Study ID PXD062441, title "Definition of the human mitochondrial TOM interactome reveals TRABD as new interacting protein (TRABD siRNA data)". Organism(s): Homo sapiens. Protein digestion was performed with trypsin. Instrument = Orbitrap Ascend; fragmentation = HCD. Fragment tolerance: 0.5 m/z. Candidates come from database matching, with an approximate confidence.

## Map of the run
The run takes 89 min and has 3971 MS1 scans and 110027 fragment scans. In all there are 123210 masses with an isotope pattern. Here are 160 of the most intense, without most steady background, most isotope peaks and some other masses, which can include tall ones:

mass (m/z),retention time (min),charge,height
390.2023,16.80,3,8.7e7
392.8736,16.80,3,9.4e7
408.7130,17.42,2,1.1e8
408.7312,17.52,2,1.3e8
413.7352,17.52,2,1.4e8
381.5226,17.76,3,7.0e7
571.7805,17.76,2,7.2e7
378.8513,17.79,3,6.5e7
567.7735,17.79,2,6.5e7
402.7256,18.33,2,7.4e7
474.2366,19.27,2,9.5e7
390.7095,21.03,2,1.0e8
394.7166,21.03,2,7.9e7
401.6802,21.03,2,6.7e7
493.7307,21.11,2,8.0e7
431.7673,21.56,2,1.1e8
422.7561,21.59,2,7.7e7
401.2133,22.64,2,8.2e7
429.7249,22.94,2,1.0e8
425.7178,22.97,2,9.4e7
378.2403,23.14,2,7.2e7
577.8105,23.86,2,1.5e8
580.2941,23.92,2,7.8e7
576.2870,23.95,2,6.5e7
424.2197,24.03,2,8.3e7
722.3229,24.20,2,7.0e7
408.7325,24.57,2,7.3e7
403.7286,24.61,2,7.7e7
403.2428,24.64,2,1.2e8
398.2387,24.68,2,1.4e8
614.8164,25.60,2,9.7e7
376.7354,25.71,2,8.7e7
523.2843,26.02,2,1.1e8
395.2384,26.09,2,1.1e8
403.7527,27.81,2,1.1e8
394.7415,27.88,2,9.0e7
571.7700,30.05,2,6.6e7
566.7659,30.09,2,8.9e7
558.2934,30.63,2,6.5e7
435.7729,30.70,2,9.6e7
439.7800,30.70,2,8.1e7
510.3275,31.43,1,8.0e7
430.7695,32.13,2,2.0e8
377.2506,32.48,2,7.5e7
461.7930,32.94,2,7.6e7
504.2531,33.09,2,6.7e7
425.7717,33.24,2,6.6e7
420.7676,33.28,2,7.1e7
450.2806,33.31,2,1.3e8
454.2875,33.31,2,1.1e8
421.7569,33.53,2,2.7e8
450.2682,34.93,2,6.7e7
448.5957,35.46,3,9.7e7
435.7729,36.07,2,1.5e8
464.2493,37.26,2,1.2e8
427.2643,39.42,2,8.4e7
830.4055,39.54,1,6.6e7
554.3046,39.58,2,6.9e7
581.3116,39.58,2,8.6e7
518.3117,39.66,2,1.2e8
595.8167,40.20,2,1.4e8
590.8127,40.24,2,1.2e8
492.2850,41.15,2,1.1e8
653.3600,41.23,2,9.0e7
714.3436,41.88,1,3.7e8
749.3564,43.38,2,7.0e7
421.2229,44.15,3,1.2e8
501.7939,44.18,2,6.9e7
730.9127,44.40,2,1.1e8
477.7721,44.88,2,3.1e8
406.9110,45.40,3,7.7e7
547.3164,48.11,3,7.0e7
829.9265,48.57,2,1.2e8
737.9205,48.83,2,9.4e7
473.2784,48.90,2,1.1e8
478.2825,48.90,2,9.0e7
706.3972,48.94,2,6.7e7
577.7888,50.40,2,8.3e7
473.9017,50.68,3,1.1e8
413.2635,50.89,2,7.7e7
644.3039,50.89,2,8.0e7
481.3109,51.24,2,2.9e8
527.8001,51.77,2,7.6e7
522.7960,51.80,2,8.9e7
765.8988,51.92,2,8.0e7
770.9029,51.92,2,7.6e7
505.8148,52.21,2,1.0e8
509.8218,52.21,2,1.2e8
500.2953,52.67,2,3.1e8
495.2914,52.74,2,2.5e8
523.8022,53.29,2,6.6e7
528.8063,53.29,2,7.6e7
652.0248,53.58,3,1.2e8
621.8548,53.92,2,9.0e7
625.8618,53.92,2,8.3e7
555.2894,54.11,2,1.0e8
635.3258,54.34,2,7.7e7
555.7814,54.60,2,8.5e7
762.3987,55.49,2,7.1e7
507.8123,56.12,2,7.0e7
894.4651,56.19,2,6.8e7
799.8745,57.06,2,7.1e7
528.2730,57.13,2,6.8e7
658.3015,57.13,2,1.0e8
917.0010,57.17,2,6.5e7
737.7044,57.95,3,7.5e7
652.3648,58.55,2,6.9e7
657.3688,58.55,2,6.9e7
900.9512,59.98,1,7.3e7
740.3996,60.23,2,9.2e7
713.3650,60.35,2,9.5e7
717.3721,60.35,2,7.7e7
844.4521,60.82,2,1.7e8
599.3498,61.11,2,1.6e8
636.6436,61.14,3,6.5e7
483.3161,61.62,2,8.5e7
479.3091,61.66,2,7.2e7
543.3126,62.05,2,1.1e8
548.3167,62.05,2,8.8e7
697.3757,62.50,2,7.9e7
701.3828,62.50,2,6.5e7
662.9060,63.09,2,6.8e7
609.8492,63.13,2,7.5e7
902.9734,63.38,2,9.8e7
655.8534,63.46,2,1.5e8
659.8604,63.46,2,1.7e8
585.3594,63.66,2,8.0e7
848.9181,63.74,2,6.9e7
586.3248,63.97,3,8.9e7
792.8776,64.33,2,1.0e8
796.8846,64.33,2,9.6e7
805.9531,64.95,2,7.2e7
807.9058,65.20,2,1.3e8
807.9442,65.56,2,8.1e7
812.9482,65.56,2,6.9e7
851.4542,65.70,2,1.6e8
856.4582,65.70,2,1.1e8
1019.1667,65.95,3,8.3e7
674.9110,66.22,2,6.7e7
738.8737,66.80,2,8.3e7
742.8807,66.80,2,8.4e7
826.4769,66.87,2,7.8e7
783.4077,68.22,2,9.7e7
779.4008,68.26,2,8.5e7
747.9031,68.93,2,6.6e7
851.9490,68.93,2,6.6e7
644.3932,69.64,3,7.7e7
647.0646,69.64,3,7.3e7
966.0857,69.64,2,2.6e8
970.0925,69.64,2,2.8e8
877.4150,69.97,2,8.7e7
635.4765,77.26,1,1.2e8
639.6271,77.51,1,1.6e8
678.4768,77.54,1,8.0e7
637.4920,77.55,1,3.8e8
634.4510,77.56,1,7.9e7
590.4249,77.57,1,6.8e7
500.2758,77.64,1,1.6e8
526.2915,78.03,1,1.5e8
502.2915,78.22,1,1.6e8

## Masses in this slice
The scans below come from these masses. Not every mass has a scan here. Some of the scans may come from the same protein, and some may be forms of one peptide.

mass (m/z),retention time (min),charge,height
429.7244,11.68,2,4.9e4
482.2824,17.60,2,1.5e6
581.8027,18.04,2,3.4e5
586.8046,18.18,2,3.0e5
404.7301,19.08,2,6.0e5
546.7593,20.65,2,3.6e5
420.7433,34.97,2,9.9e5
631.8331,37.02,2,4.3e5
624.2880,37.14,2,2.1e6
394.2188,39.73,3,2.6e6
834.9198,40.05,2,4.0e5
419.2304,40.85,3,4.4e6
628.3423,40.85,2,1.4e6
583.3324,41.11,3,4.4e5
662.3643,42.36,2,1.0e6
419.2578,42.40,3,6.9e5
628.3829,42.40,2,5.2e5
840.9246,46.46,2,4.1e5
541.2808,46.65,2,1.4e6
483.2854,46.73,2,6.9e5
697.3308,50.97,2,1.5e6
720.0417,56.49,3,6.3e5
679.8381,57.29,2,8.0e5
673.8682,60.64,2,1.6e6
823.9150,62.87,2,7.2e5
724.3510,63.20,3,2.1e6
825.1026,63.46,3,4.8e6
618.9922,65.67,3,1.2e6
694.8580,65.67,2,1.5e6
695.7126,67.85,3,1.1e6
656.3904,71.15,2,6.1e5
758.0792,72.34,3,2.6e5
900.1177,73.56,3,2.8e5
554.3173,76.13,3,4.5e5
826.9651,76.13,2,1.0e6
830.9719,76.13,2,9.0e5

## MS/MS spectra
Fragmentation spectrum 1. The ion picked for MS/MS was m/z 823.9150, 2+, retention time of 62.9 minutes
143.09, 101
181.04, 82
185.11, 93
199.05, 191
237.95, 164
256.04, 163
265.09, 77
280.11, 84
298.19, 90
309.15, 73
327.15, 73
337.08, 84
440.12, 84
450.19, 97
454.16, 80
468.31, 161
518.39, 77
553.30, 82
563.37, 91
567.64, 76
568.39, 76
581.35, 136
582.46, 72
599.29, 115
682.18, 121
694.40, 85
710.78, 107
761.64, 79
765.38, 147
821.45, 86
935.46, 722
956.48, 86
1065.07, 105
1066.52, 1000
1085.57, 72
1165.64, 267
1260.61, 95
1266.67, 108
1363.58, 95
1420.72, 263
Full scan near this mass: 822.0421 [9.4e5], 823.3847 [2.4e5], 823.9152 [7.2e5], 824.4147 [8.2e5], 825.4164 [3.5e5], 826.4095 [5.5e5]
Annotated peaks:
- 185.11: y1+ +R[+10.0083]
- 765.38: y6+
- 935.46: y8+ +LG
- 468.31: y8++
- 1066.52: y9+ +M
- 1165.64: y10+ +V
- 1266.67: y11+ +T
- 1363.58: y12+ +P
- 1420.72: y13+ +G
- 710.78: y13++
- 581.35: b6+
- 563.37: b6-H2O+
- 694.40: b7-H2O+
Best match: LLGPTVMLGGC[+57.0215]EFSR[+10.0083] (prob. 99%)

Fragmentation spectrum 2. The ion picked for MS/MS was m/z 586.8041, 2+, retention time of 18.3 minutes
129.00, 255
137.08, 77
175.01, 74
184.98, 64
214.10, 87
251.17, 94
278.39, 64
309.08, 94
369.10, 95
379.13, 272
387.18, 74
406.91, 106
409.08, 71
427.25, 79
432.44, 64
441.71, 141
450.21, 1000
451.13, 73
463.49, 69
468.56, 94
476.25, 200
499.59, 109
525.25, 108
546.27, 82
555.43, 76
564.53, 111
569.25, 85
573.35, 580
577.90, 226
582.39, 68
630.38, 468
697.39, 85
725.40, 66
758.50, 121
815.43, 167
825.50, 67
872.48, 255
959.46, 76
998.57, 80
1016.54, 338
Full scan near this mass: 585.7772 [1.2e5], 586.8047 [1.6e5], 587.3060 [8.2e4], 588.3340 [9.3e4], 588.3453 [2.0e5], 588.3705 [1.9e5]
Annotated peaks:
- 379.13: y3+ +PPR[+10.0083]
- 476.25: y4+ +P
- 573.35: y5+ +P
- 630.38: y6+ +G
- 758.50: y7+ +Q
- 815.43: y8+ +G
- 872.48: y9+ +G
- 959.46: y10+ +S
- 1016.54: y11+ +G
- 214.10: b3+ +GVG
- 697.39: b9+
- 555.43: y5-H2O+
- 998.57: y11-H2O+
- 525.25: b7-H2O+
- 582.39: b8-H2O+
- 129.00: a2+
- 387.18: a6+
- 577.90: precursor-H2O++
Best match: GVGSGGQGPPPPR[+10.0083] (prob. 99%)

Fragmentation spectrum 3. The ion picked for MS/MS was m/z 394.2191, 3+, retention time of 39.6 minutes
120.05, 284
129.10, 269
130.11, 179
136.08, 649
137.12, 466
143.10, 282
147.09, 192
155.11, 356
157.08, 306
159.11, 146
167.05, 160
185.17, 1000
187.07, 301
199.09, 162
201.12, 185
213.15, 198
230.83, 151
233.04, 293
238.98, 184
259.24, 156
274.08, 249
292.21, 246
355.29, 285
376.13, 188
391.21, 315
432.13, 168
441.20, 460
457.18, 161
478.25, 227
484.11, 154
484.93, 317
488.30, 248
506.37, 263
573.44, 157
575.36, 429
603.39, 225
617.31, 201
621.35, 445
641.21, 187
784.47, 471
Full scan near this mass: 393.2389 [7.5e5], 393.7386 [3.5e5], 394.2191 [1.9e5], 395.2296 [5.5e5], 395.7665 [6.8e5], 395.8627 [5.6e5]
Annotated peaks:
- 155.11: y1+ +K[+8.0142]
- 292.21: y2+ +H
- 506.37: y4+ +LT
- 621.35: y5+ +D
- 784.47: y6+ +Y
- 441.20: y7++ +P
- 484.93: y8++ +S
- 213.15: b2+ +VL
- 488.30: y4-H2O+
- 603.39: y5-H2O+
- 185.17: a2+
- 136.08: immonium Y
Best match: VLSPYDLTHK[+8.0142] (prob. 99%)

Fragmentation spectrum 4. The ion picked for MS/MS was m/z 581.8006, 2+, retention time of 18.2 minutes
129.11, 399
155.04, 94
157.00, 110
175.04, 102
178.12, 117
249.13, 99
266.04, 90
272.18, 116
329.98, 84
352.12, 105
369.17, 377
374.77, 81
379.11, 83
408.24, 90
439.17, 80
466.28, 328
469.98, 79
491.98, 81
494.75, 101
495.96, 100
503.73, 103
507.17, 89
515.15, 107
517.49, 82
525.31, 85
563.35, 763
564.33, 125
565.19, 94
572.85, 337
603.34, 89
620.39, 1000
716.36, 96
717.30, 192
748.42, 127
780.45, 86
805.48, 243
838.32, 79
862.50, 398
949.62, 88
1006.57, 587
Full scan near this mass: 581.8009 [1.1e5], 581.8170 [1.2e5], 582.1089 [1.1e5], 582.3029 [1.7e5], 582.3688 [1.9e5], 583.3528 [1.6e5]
Compared with scan 2, this peptide measures about 10.01 Da lighter. Shifted by that mass: that scan's y3+ to 369.17, y4+ to 466.28, y5+ to 563.35, y6+ to 620.39, y7+ to 748.42.
Annotated peaks:
- 175.04: y1+ +R
- 272.18: y2+ +P
- 369.17: y3+ +P
- 466.28: y4+ +P
- 563.35: y5+ +P
- 620.39: y6+ +G
- 748.42: y7+ +Q
- 374.77: y7++
- 805.48: y8+ +G
- 862.50: y9+ +G
- 949.62: y10+ +S
- 1006.57: y11+ +G
- 503.73: y11++
- 352.12: y3-NH3+
- 603.34: y6-NH3+
- 525.31: b7-H2O+
- 129.11: a2+
- 572.85: precursor-H2O++
- 564.33: y5+ iso1
Best match: GVGSGGQGPPPPR (prob. 99%)

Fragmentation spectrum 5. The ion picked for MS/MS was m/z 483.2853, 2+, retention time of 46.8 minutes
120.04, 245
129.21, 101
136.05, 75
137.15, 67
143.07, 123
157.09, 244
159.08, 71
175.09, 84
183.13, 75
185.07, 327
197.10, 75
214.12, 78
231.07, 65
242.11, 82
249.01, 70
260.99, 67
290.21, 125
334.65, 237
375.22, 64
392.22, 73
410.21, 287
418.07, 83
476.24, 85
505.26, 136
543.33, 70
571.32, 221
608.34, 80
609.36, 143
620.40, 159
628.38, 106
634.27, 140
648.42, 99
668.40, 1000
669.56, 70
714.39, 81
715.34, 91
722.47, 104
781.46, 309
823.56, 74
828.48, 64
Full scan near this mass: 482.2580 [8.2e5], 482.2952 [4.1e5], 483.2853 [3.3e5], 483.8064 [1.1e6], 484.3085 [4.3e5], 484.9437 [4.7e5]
Annotated peaks:
- 242.11: y2+ +GR[+10.0083]
- 571.32: y5+ +SLE
- 668.40: y6+ +P
- 334.65: y6++
- 781.46: y7+ +I
- 157.09: a2+
- 185.07: y1+ or b2+
- 669.56: y6+ iso1
Best match: ALIPSLEGR[+10.0083] (prob. 99%)

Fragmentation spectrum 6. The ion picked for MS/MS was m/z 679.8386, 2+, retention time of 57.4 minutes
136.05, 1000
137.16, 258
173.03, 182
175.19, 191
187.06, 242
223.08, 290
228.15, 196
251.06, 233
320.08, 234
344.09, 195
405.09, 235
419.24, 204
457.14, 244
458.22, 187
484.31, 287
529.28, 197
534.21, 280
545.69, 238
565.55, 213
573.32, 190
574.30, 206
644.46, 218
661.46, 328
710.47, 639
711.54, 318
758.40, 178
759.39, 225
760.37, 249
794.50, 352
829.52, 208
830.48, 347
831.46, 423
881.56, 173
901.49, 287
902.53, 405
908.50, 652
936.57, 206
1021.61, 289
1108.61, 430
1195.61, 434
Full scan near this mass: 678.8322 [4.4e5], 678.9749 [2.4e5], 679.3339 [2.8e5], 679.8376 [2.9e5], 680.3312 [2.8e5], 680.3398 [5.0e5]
Annotated peaks:
- 419.24: y3+ +TYK[+8.0142]
- 534.21: y4+ +D
- 794.50: y6+ +LF
- 908.50: y7+ +N
- 1021.61: y8+ +L
- 1108.61: y9+ +S
- 1195.61: y10+ +S
- 251.06: b2+ +YS
- 320.08: b3-H2O+
- 223.08: a2+
Best match: YSSLNLFDTYK[+8.0142] (prob. 99%)

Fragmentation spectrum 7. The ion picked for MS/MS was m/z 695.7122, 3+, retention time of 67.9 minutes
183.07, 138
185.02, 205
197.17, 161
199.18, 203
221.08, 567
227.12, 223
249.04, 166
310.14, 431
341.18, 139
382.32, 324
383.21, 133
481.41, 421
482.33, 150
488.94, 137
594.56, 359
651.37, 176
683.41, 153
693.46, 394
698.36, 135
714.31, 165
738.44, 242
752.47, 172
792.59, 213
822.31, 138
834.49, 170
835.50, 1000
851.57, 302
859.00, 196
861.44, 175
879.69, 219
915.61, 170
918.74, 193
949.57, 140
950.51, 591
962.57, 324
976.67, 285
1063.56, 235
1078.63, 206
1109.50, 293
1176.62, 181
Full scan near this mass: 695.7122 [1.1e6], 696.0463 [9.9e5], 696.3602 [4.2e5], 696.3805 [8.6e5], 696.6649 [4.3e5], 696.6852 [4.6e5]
Annotated peaks:
- 382.32: y4+
- 481.41: y5+ +V
- 594.56: y6+ +L
- 693.46: y7+ +V
- 792.59: y8+ +V
- 879.69: y9+ +S
- 976.67: y10+ +P
- 488.94: y10++
- 752.47: y14++
- 249.04: b2+ +TF
- 962.57: b8+
- 1109.50: b9+ +F
- 221.08: a2+
- 482.33: y5+ iso1
Best match: TFYGLHQDFPSVVLVGLGK[+8.0142] (prob. 99%)

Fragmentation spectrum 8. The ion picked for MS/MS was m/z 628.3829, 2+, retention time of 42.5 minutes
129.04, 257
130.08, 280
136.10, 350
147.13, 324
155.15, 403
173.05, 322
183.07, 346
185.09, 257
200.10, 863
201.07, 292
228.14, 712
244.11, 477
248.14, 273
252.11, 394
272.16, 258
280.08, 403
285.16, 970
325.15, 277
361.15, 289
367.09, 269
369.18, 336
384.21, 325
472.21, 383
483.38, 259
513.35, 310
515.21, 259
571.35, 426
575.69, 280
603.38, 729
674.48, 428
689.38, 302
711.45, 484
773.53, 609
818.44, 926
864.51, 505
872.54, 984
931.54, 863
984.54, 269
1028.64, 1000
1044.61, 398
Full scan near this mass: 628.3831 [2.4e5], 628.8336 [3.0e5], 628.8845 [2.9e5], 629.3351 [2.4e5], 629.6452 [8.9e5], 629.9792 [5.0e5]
Annotated peaks:
- 155.15: y1+ +K[+8.0142]
- 369.18: y3+ +TL
- 603.38: y5+ +PH
- 674.48: y6+ +A
- 773.53: y7+ +V
- 872.54: y8+ +V
- 1028.64: y10+ +GV
- 515.21: y10++
- 571.35: y11++ +L
- 228.14: b2+ +NL
- 285.16: b3+ +G
- 384.21: b4+ +V
- 483.38: b5+ +V
- 367.09: b4-NH3+
- 200.10: a2+
Best match: NLGVVVAPHTLK[+8.0142] (prob. 99%)

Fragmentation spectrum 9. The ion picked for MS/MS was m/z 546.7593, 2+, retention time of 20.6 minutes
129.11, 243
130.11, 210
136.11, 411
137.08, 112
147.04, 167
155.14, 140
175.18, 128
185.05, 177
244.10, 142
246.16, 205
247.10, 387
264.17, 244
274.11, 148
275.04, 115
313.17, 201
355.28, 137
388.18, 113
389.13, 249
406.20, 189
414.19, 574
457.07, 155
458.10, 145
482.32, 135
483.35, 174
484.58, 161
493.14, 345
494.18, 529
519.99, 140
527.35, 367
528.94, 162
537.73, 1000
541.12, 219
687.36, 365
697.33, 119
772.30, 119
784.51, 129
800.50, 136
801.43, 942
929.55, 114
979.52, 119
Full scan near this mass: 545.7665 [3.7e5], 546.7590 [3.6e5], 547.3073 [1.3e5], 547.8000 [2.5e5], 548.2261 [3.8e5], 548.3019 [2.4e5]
Annotated peaks:
- 185.05: y1+ +R[+10.0083]
- 313.17: y2+ +Q
- 414.19: y3+ +T
- 527.35: y4+ +L
- 687.36: y5+ +C[+57.0215]
- 801.43: y6+ +N
- 406.20: b3+ +QYN
- 274.11: b2-H2O+
- 388.18: b3-H2O+
- 389.13: b3-NH3+
- 264.17: a2+
- 537.73: precursor-H2O++
- 136.11: immonium Y
Best match: QYNC[+57.0215]LTQR[+10.0083] (prob. 99%)

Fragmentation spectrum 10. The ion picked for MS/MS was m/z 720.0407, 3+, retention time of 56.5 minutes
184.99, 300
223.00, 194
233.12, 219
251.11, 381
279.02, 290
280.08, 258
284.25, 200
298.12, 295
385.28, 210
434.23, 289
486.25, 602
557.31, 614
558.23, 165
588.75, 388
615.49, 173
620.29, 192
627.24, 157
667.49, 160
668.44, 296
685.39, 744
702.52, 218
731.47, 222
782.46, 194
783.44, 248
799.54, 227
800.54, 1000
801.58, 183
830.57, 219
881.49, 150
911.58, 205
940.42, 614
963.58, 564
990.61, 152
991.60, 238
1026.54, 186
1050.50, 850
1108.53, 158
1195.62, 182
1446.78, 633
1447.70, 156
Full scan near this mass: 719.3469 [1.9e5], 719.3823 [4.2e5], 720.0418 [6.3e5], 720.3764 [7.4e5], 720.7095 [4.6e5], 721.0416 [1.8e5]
Annotated peaks:
- 184.99: y1+ +R[+10.0083]
- 298.12: y2+ +L
- 385.28: y3+ +S
- 486.25: y4+ +T
- 557.31: y5+ +A
- 685.39: y6+ +Q
- 800.54: y7+ +D
- 963.58: y8+ +Y
- 1050.50: y9+ +S
- 1446.78: y13+
- 940.42: y17++
- 279.02: b2+ +YD
- 1108.53: b10+
- 1195.62: b11+ +S
- 668.44: y6-NH3+
- 782.46: y7-H2O+
- 991.60: b9-H2O+
- 251.11: a2+
- 1447.70: y13+ iso1
Best match: YDPSLK[+8.0142]PLSVSYDQATSLR[+10.0083] (prob. 99%)

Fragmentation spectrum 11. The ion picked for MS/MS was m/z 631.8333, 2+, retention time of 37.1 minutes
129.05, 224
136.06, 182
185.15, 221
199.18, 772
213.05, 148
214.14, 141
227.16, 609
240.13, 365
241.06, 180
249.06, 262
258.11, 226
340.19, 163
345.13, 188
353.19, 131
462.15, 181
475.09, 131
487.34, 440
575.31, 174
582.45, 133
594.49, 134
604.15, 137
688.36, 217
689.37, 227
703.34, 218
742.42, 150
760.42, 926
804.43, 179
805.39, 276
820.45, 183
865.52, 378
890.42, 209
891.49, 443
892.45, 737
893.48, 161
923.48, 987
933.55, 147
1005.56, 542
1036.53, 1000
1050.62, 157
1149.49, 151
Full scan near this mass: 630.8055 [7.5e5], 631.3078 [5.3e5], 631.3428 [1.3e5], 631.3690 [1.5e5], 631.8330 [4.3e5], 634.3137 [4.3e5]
Annotated peaks:
- 185.15: y1+ +R[+10.0083]
- 487.34: y5+
- 703.34: y7+ +TD
- 760.42: y8+ +G
- 923.48: y9+ +Y
- 462.15: y9++
- 1036.53: y10+ +L
- 1149.49: y11+ +I
- 575.31: y11++
- 227.16: b2+ +LI
- 340.19: b3+ +L
- 742.42: y8-H2O+
- 199.18: a2+
- 1050.62: a11+
- 136.06: immonium Y
Best match: LILYGTDGSGTR[+10.0083] (prob. 99%)

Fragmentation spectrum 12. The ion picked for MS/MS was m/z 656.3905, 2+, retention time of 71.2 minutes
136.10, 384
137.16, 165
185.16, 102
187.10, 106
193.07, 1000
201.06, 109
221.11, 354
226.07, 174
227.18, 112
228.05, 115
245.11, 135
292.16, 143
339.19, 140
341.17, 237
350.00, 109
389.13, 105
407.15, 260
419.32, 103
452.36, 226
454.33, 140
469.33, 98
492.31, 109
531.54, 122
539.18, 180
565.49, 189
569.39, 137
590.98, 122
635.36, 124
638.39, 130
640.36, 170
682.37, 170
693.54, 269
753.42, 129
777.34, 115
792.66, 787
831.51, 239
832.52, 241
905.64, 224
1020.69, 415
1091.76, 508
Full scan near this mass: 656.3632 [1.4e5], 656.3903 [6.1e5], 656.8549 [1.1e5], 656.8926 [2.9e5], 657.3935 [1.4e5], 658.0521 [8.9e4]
Annotated peaks:
- 226.07: y2+ +AK[+8.0142]
- 339.19: y3+ +L
- 452.36: y4+ +L
- 565.49: y5+ +L
- 693.54: y6+ +Q
- 792.66: y7+ +V
- 905.64: y8+ +I
- 1020.69: y9+ +D
- 1091.76: y10+ +A
- 221.11: b2+ +GY
- 292.16: b3+ +A
- 407.15: b4+ +D
- 389.13: b4-H2O+
- 193.07: a2+
- 492.31: a5+
- 832.52: a8+
- 136.10: immonium Y
Best match: GYADIVQLLLAK[+8.0142] (prob. 99%)

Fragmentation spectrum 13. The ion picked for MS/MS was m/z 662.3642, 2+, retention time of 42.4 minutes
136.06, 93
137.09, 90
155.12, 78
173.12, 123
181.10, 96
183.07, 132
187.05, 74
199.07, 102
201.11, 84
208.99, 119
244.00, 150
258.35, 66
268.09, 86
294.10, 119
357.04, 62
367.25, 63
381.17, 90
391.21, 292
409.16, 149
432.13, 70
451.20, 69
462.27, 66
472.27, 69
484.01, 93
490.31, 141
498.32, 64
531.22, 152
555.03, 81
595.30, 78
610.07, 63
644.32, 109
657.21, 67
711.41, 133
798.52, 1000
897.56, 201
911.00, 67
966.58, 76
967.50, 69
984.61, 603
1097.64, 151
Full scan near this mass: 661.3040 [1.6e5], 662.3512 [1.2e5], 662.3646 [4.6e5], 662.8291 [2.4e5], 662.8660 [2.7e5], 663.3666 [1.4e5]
Annotated peaks:
- 155.12: y1+ +K[+8.0142]
- 268.09: y2+ +L
- 367.25: y3+ +V
- 711.41: y6+ +SEQ
- 798.52: y7+ +S
- 897.56: y8+ +V
- 984.61: y9+ +S
- 1097.64: y10+ +I
- 966.58: y9-H2O+
- 484.01: y9-H2O++
- 208.99: b2-H2O+
- 409.16: b4-H2O+
- 595.30: b6-H2O+
- 199.07: a2+
- 498.32: a5+
Best match: EPISVSSEQVLK[+8.0142] (prob. 99%)

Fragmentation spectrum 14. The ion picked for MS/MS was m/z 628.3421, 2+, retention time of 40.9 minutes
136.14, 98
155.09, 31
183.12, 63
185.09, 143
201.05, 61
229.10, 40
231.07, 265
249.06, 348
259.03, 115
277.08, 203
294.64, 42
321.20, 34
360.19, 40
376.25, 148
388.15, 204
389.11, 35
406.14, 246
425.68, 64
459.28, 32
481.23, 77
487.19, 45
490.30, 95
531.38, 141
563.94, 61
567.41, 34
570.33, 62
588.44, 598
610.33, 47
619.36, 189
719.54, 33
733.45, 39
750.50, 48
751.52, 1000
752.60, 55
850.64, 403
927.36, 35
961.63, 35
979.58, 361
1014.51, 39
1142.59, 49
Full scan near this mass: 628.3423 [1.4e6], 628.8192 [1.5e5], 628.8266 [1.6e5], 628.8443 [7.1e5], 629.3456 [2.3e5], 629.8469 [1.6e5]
Annotated peaks:
- 185.09: y1+ +R[+10.0083]
- 321.20: y2+ +K[+8.0142]
- 531.38: y4+ +PI
- 588.44: y5+ +G
- 294.64: y5++
- 751.52: y6+ +Y
- 376.25: y6++
- 850.64: y7+ +V
- 425.68: y7++
- 979.58: y8+ +E
- 490.30: y8++
- 563.94: y9++ +F
- 277.08: b2+ +EF
- 406.14: b3+ +E
- 570.33: y5-H2O+
- 733.45: y6-H2O+
- 961.63: y8-H2O+
- 259.03: b2-H2O+
- 388.15: b3-H2O+
- 487.19: b4-H2O+
- 249.06: a2+
- 619.36: precursor-H2O++
- 136.14: immonium Y
- 752.60: y6+ iso1
Best match: EFEVYGPIK[+8.0142]R[+10.0083] (prob. 99%)

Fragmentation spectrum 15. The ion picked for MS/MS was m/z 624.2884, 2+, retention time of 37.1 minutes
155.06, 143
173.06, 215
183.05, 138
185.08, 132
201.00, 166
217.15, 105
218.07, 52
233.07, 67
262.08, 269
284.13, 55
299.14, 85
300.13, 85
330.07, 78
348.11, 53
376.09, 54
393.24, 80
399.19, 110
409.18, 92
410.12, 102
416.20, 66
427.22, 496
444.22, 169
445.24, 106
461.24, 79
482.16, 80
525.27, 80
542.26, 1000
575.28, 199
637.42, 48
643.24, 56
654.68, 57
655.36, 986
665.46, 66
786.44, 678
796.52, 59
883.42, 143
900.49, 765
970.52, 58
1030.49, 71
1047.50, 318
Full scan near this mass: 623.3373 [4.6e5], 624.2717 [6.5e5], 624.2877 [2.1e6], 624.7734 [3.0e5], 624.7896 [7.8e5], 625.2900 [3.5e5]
Annotated peaks:
- 185.08: y1+ +R[+10.0083]
- 299.14: y2+ +N
- 427.22: y3+ +Q
- 542.26: y4+ +D
- 655.36: y5+ +I
- 786.44: y6+ +M
- 900.49: y7+ +N
- 1047.50: y8+ +F
- 201.00: b2+ +EA
- 348.11: b3+ +F
- 409.18: y3-H2O+
- 410.12: y3-NH3+
- 525.27: y4-NH3+
- 637.42: y5-H2O+
- 883.42: y7-NH3+
- 1030.49: y8-NH3+
- 183.05: b2-H2O+
- 330.07: b3-H2O+
- 444.22: b4-H2O+
- 575.28: b5-H2O+
- 173.06: a2+
Best match: EAFNMIDQNR[+10.0083] (prob. 99%)

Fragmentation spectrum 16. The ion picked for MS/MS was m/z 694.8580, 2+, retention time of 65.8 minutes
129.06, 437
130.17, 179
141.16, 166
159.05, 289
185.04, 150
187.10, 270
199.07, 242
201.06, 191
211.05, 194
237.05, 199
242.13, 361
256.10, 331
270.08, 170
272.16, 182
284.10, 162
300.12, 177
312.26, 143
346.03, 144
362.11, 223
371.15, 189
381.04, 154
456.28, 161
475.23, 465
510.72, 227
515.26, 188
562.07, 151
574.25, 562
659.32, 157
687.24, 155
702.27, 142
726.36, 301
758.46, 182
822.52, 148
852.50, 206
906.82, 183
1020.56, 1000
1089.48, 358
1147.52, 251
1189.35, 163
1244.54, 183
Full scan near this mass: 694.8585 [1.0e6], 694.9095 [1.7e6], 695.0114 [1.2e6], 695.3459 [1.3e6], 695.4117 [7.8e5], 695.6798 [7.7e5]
Annotated peaks: none
Best match: no reliable match

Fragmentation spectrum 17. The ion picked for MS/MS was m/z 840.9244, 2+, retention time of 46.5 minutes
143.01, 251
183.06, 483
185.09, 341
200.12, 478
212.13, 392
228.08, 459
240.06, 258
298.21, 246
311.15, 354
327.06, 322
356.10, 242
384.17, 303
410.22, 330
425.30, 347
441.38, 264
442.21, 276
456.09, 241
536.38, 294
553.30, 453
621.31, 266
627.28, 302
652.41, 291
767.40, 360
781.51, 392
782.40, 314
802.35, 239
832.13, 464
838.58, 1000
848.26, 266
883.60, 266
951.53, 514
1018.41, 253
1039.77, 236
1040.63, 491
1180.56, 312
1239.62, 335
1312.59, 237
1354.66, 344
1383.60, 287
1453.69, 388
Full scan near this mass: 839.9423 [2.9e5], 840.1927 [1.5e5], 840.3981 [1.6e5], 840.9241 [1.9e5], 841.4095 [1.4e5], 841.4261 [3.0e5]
Annotated peaks:
- 212.13: y2+ +GK[+8.0142]
- 553.30: y5+ +NNI
- 652.41: y6+ +V
- 767.40: y7+ +D
- 384.17: y7++
- 838.58: y8+ +A
- 951.53: y9+ +L
- 1239.62: y11+ +C[+57.0215]Q
- 1354.66: y12+ +D
- 1453.69: y13+ +V
- 228.08: b2+ +QV
- 327.06: b3+ +V
- 442.21: b4+ +D
- 536.38: y5-NH3+
- 200.12: a2+
- 832.13: precursor-H2O++
Best match: QVVDC[+57.0215]QLADVNNIGK[+8.0142] (prob. 99%)

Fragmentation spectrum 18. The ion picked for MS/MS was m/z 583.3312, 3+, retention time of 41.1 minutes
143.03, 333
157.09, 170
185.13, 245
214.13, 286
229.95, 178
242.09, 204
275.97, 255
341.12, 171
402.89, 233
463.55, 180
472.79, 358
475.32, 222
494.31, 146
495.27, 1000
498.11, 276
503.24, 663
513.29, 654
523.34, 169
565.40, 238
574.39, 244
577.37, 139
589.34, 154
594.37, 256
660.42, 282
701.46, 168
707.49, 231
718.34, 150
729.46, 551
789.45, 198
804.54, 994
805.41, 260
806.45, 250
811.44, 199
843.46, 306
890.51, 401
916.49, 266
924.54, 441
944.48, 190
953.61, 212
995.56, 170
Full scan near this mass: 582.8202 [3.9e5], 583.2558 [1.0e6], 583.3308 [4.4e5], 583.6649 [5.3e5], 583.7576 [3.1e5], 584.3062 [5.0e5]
Annotated peaks:
- 495.27: y5+
- 594.37: y6+ +V
- 707.49: y7+ +L
- 804.54: y8+ +P
- 402.89: y8++
- 503.24: b5+
- 729.46: b7+ +PE
- 843.46: b8+ +N
- 944.48: b9+ +T
- 472.79: b9++
- 475.32: a5+
- 701.46: a7+
- 805.41: y8+ iso1
Best match: R[+10.0083]PPAAPENTPLVPSGVK[+8.0142] (prob. 99%)

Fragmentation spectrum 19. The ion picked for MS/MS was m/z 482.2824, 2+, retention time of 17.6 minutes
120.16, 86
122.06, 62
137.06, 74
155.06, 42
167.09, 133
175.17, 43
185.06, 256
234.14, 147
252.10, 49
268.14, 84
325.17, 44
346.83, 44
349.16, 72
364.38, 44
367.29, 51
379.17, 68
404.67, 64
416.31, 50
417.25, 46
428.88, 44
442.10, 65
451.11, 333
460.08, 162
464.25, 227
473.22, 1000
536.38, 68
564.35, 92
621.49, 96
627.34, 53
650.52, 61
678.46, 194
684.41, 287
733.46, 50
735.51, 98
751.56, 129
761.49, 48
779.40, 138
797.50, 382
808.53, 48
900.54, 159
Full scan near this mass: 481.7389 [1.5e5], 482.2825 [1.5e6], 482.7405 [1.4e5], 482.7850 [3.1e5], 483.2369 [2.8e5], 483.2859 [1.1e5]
Annotated peaks:
- 185.06: y1+ +R[+10.0083]
- 627.34: y7+
- 684.41: y8+ +G
- 797.50: y9+ +L
- 451.11: b5+
- 564.35: b6+ +L
- 621.49: b7+ +G
- 678.46: b8+ +G
- 779.40: b9+ +T
- 167.09: y1-H2O+
- 268.14: y2-H2O+
- 325.17: y3-H2O+
- 761.49: b9-H2O+
- 252.10: a2+
- 536.38: a6+
- 650.52: a8+
- 473.22: precursor-H2O++
Best match: R[+10.0083]LGGGLGGTR[+10.0083] (prob. 99%)

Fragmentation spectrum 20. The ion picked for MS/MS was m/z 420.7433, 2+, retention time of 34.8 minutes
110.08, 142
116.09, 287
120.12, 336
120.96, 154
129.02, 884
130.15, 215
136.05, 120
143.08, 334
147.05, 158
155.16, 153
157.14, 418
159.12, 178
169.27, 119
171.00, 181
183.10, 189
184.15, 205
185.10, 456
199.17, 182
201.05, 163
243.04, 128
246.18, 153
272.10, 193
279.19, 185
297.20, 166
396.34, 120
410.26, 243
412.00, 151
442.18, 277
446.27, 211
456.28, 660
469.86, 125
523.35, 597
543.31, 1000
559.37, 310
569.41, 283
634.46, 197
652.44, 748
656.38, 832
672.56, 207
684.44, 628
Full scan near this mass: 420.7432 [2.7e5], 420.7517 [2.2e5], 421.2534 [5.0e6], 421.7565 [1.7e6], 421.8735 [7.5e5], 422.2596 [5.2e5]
Annotated peaks:
- 185.10: y1+ +R[+10.0083]
- 272.10: y2+ +S
- 456.28: y4+ +PS
- 543.31: y5+ +S
- 569.41: b6+
- 656.38: b7+ +S
- 199.17: a2+
- 412.00: precursor-H2O++
Best match: LLASPSSR[+10.0083] (prob. 90%)

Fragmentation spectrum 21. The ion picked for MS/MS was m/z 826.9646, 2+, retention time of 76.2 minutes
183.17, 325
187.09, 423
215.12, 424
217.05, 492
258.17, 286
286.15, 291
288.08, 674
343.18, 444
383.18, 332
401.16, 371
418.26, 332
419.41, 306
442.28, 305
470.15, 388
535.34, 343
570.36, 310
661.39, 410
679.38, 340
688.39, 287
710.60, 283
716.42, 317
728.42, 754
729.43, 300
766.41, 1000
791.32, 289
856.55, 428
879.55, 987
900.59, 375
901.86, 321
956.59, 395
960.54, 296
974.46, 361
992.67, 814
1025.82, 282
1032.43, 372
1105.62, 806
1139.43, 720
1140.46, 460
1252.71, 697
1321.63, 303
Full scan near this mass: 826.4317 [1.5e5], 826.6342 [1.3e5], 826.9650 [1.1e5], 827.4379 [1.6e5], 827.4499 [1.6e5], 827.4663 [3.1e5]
Annotated peaks:
- 418.26: y4+
- 679.38: y6+ +NF
- 766.41: y7+ +S
- 879.55: y8+ +L
- 992.67: y9+ +L
- 1105.62: y10+ +L
- 1252.71: y11+ +F
- 217.05: b2+ +SE
- 288.08: b3+ +A
- 401.16: b4+ +L
- 661.39: b6+ +FL
- 974.46: b9+ +LLS
- 383.18: b4-H2O+
Best match: SEALFLLLSNFTGLK (prob. 99%)

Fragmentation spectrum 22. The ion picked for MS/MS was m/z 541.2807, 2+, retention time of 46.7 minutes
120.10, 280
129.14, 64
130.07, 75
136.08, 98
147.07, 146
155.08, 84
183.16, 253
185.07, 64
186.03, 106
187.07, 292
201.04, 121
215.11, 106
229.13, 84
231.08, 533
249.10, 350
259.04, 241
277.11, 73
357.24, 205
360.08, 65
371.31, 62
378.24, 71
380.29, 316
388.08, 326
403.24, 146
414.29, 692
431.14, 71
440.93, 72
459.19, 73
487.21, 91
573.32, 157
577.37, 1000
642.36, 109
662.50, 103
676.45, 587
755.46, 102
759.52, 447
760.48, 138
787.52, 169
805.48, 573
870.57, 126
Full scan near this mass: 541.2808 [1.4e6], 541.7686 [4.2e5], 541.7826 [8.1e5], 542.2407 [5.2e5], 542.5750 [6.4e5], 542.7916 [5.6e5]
Compared with scan 14, the neutral mass is about 174.12 Da lighter. Shared peaks include scan 14's b2+. Moved by the same mass: scan 14's y2+ to 147.07 (y1+ here), y4+ to 357.24 (y3+ here), y5+ to 414.29 (y4+ here), y6+ to 577.37 (y5+ here), y7+ to 676.45 (y6+ here).
Annotated peaks:
- 147.07: y1+ +K
- 357.24: y3+ +PI
- 414.29: y4+ +G
- 577.37: y5+ +Y
- 676.45: y6+ +V
- 805.48: y7+ +E
- 403.24: y7++
- 277.11: b2+ +EF
- 129.14: y1-H2O+
- 130.07: y1-NH3+
- 787.52: y7-H2O+
- 259.04: b2-H2O+
- 388.08: b3-H2O+
- 487.21: b4-H2O+
- 249.10: a2+
- 378.24: a3+
- 120.10: immonium F
- 136.08: immonium Y
Best match: EFEVYGPIK (prob. 99%)

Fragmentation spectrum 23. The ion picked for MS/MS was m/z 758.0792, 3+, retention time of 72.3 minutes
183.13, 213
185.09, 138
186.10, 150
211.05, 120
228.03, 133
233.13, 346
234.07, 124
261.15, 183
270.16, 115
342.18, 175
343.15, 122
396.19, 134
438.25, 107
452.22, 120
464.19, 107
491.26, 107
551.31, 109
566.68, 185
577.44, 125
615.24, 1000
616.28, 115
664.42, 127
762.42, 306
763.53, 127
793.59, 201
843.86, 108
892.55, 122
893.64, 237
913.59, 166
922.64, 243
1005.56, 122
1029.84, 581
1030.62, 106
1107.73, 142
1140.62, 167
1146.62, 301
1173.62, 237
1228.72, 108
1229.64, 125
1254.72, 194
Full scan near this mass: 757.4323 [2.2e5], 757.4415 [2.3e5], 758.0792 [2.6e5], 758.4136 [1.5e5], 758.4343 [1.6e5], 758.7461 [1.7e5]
Annotated peaks:
- 396.19: y4+
- 1140.62: y10+
- 228.03: b2+ +LN
- 438.25: b4+ +LP
- 551.31: b5+ +I
- 566.68: b11++
- 1229.64: b12+ +P
- 615.24: b12++
- 211.05: b2-NH3+
Best match: LNLPINIIGLAPLC[+57.0215]ENMPSGK[+8.0142] (prob. 85%)

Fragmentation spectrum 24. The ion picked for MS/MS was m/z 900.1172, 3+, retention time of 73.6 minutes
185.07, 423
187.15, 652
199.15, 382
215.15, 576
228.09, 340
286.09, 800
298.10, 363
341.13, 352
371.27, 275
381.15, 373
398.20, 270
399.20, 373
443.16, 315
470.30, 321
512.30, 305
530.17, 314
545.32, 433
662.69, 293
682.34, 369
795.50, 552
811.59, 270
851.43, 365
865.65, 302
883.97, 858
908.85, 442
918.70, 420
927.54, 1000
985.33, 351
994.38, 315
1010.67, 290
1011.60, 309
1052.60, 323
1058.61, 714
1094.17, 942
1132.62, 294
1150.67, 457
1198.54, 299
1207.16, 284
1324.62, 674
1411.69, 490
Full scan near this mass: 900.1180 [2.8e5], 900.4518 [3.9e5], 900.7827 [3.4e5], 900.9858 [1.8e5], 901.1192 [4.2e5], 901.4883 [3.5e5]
Annotated peaks:
- 185.07: y1+ +R[+10.0083]
- 545.32: y4+ +TMQ
- 682.34: y5+ +H
- 795.50: y6+ +L
- 398.20: y6++
- 1324.62: y11+
- 662.69: y11++
- 1411.69: y12+ +S
- 883.97: y15++ +PEE
- 927.54: y16++ +S
- 985.33: y17++ +D
- 1058.61: y18++ +F
- 1094.17: y19++ +A
- 1150.67: y20++ +L
- 1207.16: y21++ +L
- 215.15: b2+ +TL
- 286.09: b3+ +A
- 399.20: b4+ +L
- 512.30: b5+ +L
- 1011.60: b10-H2O+
- 187.15: a2+
- 371.27: a4+
- 1198.54: y21-NH3++ or y21-H2O++
Best match: TLALLAFDSPEESPFGDLLHTMQR[+10.0083] (prob. 99%)

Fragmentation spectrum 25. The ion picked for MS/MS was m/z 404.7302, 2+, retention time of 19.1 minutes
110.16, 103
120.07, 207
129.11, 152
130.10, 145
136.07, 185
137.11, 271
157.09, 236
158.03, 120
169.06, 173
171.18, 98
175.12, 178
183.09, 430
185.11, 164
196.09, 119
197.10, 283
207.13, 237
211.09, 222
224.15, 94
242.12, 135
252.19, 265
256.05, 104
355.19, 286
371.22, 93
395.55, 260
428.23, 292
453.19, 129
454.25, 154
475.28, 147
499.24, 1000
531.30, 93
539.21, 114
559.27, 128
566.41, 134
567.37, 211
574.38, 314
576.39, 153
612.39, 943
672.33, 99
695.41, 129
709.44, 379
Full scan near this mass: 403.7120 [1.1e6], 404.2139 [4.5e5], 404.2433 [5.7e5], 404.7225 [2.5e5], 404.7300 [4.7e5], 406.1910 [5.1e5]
Annotated peaks:
- 185.11: y1+ +R[+10.0083]
- 242.12: y2+ +G
- 371.22: y3+ +E
- 428.23: y4+ +G
- 499.24: y5+ +A
- 612.39: y6+ +L
- 709.44: y7+ +P
- 355.19: y7++
- 197.10: b2+ +VP
- 567.37: b6+
- 224.15: y2-H2O+
- 169.06: a2+
Best match: VPLAGEGR[+10.0083] (prob. 99%)

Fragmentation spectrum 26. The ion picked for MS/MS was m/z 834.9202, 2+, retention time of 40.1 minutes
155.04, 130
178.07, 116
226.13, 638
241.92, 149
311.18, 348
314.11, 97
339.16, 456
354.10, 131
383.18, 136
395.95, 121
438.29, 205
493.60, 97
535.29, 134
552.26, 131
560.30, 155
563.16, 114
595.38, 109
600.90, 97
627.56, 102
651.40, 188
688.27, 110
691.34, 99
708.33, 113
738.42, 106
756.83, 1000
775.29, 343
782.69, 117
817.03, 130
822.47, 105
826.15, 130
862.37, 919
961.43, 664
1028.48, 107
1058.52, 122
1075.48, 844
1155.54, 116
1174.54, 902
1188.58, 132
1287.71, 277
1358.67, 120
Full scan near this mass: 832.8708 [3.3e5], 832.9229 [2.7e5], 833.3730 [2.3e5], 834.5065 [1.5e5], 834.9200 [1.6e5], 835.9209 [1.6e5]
Annotated peaks:
- 560.30: y4+
- 688.27: y5+ +Q
- 775.29: y6+ +S
- 862.37: y7+ +S
- 961.43: y8+ +V
- 1075.48: y9+ +N
- 1174.54: y10+ +V
- 1287.71: y11+ +I
- 1358.67: y12+ +A
- 756.83: y14++ +PG
- 311.18: b4+
- 383.18: y3-NH3+
- 1058.52: y9-NH3+
- 691.34: b8-NH3+
- 226.13: a3+
- 708.33: b8+ or y13++
- 826.15: precursor-H2O++
Best match: GVPGAIVNVSSQC[+57.0215]SQR[+10.0083] (prob. 99%)

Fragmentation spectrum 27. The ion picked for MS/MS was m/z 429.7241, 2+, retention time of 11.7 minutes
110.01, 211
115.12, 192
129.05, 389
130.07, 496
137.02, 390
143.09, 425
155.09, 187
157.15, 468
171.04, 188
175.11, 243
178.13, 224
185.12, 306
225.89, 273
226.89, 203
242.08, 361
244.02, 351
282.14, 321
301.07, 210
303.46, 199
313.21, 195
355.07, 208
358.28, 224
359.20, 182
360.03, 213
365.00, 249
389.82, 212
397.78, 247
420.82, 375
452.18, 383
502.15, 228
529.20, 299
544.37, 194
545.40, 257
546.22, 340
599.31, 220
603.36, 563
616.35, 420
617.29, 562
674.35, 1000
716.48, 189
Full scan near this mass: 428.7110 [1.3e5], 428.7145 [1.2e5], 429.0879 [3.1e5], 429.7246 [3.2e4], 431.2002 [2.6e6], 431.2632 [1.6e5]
Annotated peaks:
- 175.11: y1+ +R
- 546.22: y5+
- 617.29: y6+ +A
- 716.48: y7+ +V
- 143.09: b2+ +AA
- 242.08: b3+ +V
- 313.21: b4+ +A
- 157.15: y1-H2O+
- 529.20: y5-NH3+
- 599.31: y6-H2O+
- 115.12: a2+
- 420.82: precursor-H2O++
Best match: AAVAGENAR (prob. 99%)

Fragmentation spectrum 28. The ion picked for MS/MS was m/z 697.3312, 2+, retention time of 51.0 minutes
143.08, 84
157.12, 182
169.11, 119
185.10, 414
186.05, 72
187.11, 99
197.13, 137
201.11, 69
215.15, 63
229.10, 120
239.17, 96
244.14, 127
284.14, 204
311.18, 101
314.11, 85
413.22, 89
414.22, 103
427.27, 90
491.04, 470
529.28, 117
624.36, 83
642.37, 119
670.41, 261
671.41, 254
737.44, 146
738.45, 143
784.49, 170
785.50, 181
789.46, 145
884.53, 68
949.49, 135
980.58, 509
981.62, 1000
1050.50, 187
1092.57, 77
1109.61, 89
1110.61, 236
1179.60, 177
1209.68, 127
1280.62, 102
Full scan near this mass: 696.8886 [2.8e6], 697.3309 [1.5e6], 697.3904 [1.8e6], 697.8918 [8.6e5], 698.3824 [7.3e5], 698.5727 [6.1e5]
Annotated peaks:
- 414.22: y3+ +C[+57.0215]VK[+8.0142]
- 529.28: y4+ +D
- 642.37: y5+ +L
- 789.46: y6+ +F
- 949.49: y7+ +C[+57.0215]
- 1050.50: y8+ +T
- 1179.60: y9+ +E
- 1280.62: y10+ +T
- 215.15: b2+ +LT
- 980.58: b8+
- 624.36: y5-H2O+
- 197.13: b2-H2O+
- 427.27: b4-H2O+
- 187.11: a2+
Best match: LTETC[+57.0215]FLDC[+57.0215]VK[+8.0142] (prob. 99%)

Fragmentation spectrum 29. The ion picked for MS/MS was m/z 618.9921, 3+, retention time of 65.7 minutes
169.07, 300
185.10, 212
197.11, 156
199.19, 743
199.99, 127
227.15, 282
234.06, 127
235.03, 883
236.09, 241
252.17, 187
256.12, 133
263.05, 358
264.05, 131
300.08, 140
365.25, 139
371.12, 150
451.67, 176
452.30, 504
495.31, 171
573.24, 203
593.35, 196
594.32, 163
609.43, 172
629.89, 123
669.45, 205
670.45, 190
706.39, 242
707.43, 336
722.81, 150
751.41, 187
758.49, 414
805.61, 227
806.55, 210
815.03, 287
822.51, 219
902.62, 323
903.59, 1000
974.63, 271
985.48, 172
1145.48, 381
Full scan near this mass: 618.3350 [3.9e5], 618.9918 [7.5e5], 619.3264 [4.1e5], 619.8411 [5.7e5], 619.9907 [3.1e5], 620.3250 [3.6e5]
Annotated peaks:
- 252.17: y2+ +PK[+8.0142]
- 751.41: y6+
- 822.51: y7+ +A
- 985.48: y8+ +Y
- 1145.48: y9+ +C[+57.0215]
- 573.24: y9++
- 629.89: y10++ +L
- 722.81: y12++ +DA
- 758.49: y13++ +A
- 815.03: y14++ +L
- 227.15: b2+ +LI
- 234.06: y2-H2O+
- 495.31: y4-H2O+
- 199.19: a2+
Best match: LILADALC[+57.0215]YAHTFNPK[+8.0142] (prob. 99%)

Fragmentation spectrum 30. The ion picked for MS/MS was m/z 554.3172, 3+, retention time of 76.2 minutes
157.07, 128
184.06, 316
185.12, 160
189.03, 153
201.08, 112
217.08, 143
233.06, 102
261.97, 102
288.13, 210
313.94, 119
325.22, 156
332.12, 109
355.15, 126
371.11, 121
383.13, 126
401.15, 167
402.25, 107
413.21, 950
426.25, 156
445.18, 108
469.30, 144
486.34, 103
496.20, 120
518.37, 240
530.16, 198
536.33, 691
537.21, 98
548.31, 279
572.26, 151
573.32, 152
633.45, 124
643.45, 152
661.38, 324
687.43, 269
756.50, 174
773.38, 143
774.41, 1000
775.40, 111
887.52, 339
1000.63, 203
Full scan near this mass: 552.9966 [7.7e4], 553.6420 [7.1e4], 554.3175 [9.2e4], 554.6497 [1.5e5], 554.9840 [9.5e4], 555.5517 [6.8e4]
Against scan 21, this peptide measures about 8.02 Da heavier. Shared peaks include scan 21's b2+, b3+, b4+ and b6+. Moved by the same mass: scan 21's y4+ to 426.25, y6+ to 687.43, y9+ to 1000.63.
Annotated peaks:
- 325.22: y3+ +GLK[+8.0142]
- 426.25: y4+ +T
- 573.32: y5+ +F
- 687.43: y6+ +N
- 1000.63: y9+ +LLS
- 217.08: b2+ +SE
- 288.13: b3+ +A
- 401.15: b4+ +L
- 548.31: b5+ +F
- 661.38: b6+ +L
- 383.13: b4-H2O+
- 189.03: a2+
- 774.41: y7+ or b7+
- 887.52: y8+ or b8+
Best match: SEALFLLLSNFTGLK[+8.0142] (prob. 99%)

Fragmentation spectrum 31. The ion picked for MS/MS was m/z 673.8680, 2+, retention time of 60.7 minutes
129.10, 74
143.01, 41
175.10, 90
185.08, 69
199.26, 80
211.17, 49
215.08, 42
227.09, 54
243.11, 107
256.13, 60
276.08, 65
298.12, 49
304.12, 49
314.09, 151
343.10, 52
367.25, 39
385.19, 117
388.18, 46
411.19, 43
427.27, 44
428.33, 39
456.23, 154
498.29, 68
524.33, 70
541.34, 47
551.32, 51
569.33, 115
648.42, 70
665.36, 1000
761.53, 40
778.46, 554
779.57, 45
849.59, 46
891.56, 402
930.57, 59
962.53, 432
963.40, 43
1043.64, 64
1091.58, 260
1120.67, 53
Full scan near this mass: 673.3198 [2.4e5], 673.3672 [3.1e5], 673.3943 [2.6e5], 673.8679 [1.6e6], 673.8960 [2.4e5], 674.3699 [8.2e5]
Annotated peaks:
- 175.10: y1+ +R
- 304.12: y2+ +E
- 778.46: y6+
- 891.56: y7+ +L
- 962.53: y8+ +A
- 1091.58: y9+ +E
- 143.01: b2+ +AA
- 256.13: b3+ +L
- 385.19: b4+ +E
- 456.23: b5+ +A
- 569.33: b6+ +L
- 1043.64: b10+
- 388.18: y3-NH3+
- 367.25: b4-H2O+
- 541.34: a6+
- 963.40: y8+ iso1
Best match: AALEALLPYTER (prob. 99%)

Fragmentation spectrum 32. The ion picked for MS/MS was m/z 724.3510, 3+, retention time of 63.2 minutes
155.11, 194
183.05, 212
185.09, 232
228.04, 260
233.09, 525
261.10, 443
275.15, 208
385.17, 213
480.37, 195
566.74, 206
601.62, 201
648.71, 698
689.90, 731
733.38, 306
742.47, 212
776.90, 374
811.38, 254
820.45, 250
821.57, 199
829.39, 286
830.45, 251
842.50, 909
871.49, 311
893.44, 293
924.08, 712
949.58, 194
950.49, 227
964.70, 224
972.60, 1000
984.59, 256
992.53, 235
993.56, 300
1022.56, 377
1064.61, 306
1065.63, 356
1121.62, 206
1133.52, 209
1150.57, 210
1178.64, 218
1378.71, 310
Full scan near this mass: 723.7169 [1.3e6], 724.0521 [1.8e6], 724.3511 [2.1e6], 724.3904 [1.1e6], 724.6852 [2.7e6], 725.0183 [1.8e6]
Annotated peaks:
- 155.11: y1+ +K[+8.0142]
- 385.17: y3+ +TE
- 742.47: y6+ +MIL
- 871.49: y7+ +E
- 984.59: y8+ +I
- 1121.62: y9+ +H
- 1378.71: y11+ +PC[+57.0215]
- 689.90: y11++
- 733.38: y12++ +S
- 776.90: y13++ +S
- 842.50: y14++ +M
- 924.08: y15++ +Y
- 972.60: y16++ +P
- 648.71: y16+++
- 228.04: b2+ +IN
- 480.37: y4-H2O+
Best match: INPYMSSPC[+57.0215]HIEMILTEK[+8.0142] (prob. 99%)

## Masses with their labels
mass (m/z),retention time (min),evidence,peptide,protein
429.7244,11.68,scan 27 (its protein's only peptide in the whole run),AAVAGENAR,RALYL (rests on one peptide)
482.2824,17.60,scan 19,R[+10.0083]LGGGLGGTR[+10.0083],SNRNP70
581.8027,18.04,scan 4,GVGSGGQGPPPPR,PRRC2A
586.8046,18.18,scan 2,GVGSGGQGPPPPR[+10.0083],PRRC2A
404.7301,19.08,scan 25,VPLAGEGR[+10.0083],MRPL9
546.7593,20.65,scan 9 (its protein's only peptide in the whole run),QYNC[+57.0215]LTQR[+10.0083],UTP11 (rests on one peptide)
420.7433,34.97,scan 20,LLASPSSR[+10.0083],NCAPH
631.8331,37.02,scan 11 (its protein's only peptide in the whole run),LILYGTDGSGTR[+10.0083],PIGW (rests on one peptide)
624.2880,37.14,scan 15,EAFNMIDQNR[+10.0083],MYL12A (or a close relative)
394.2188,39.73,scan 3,VLSPYDLTHK[+8.0142],MRPL16
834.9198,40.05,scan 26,GVPGAIVNVSSQC[+57.0215]SQR[+10.0083],DCXR
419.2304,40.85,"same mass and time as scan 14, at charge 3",EFEVYGPIK[+8.0142]R[+10.0083],SNRNP70
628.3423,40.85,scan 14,EFEVYGPIK[+8.0142]R[+10.0083],SNRNP70
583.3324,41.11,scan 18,R[+10.0083]PPAAPENTPLVPSGVK[+8.0142],PRRC2A
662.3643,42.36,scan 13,EPISVSSEQVLK[+8.0142],CA2
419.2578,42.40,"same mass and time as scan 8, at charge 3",NLGVVVAPHTLK[+8.0142],MRPL9
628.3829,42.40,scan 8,NLGVVVAPHTLK[+8.0142],MRPL9
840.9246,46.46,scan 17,QVVDC[+57.0215]QLADVNNIGK[+8.0142],LAP3
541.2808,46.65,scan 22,EFEVYGPIK,SNRNP70
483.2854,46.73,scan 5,ALIPSLEGR[+10.0083],POLR2D
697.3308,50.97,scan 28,LTETC[+57.0215]FLDC[+57.0215]VK[+8.0142],TIMM9
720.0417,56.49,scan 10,YDPSLK[+8.0142]PLSVSYDQATSLR[+10.0083],CA2
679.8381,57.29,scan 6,YSSLNLFDTYK[+8.0142],PRRC2A
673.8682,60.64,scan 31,AALEALLPYTER,TBL3
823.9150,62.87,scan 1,LLGPTVMLGGC[+57.0215]EFSR[+10.0083],KRI1
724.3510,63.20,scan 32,INPYMSSPC[+57.0215]HIEMILTEK[+8.0142],RPL17
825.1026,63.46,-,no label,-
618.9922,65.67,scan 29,LILADALC[+57.0215]YAHTFNPK[+8.0142],LAP3
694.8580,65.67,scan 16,no label,-
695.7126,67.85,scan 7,TFYGLHQDFPSVVLVGLGK[+8.0142],LAP3
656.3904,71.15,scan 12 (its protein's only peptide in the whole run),GYADIVQLLLAK[+8.0142],OSTF1 (rests on one peptide)
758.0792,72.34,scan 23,LNLPINIIGLAPLC[+57.0215]ENMPSGK[+8.0142],LAP3
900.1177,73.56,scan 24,TLALLAFDSPEESPFGDLLHTMQR[+10.0083],GID8
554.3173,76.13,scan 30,SEALFLLLSNFTGLK[+8.0142],OGFOD1
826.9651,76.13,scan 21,SEALFLLLSNFTGLK,OGFOD1
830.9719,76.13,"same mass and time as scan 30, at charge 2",SEALFLLLSNFTGLK[+8.0142],OGFOD1

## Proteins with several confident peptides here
- Scans 2, 4, 6 and 18: 3 peptides of Protein PRRC2A (PRRC2A, P48634). These scans cover residues 17-27, 124-140 and 905-917 of its 2157 residues.
- Scans 7, 17, 23 and 29: 4 peptides of Cytosol aminopeptidase (LAP3, P28838). These scans cover residues 85-103, 322-342, 369-384 and 441-455 of its 519 residues.
- Scans 8 and 25: 2 peptides of Large ribosomal subunit protein bL9m (MRPL9, Q9BYD2). These scans cover residues 62-69 and 196-207 of its 267 residues.
- Scans 10 and 13: 2 peptides of Carbonic anhydrase 2 (CA2, P00918). These scans cover residues 40-58 and 213-224 of its 260 residues.
- Scans 14, 19 and 22: 3 peptides of U1 small nuclear ribonucleoprotein 70 kDa (SNRNP70, P08621). These scans cover residues 122-131 and 191-200 of its 437 residues.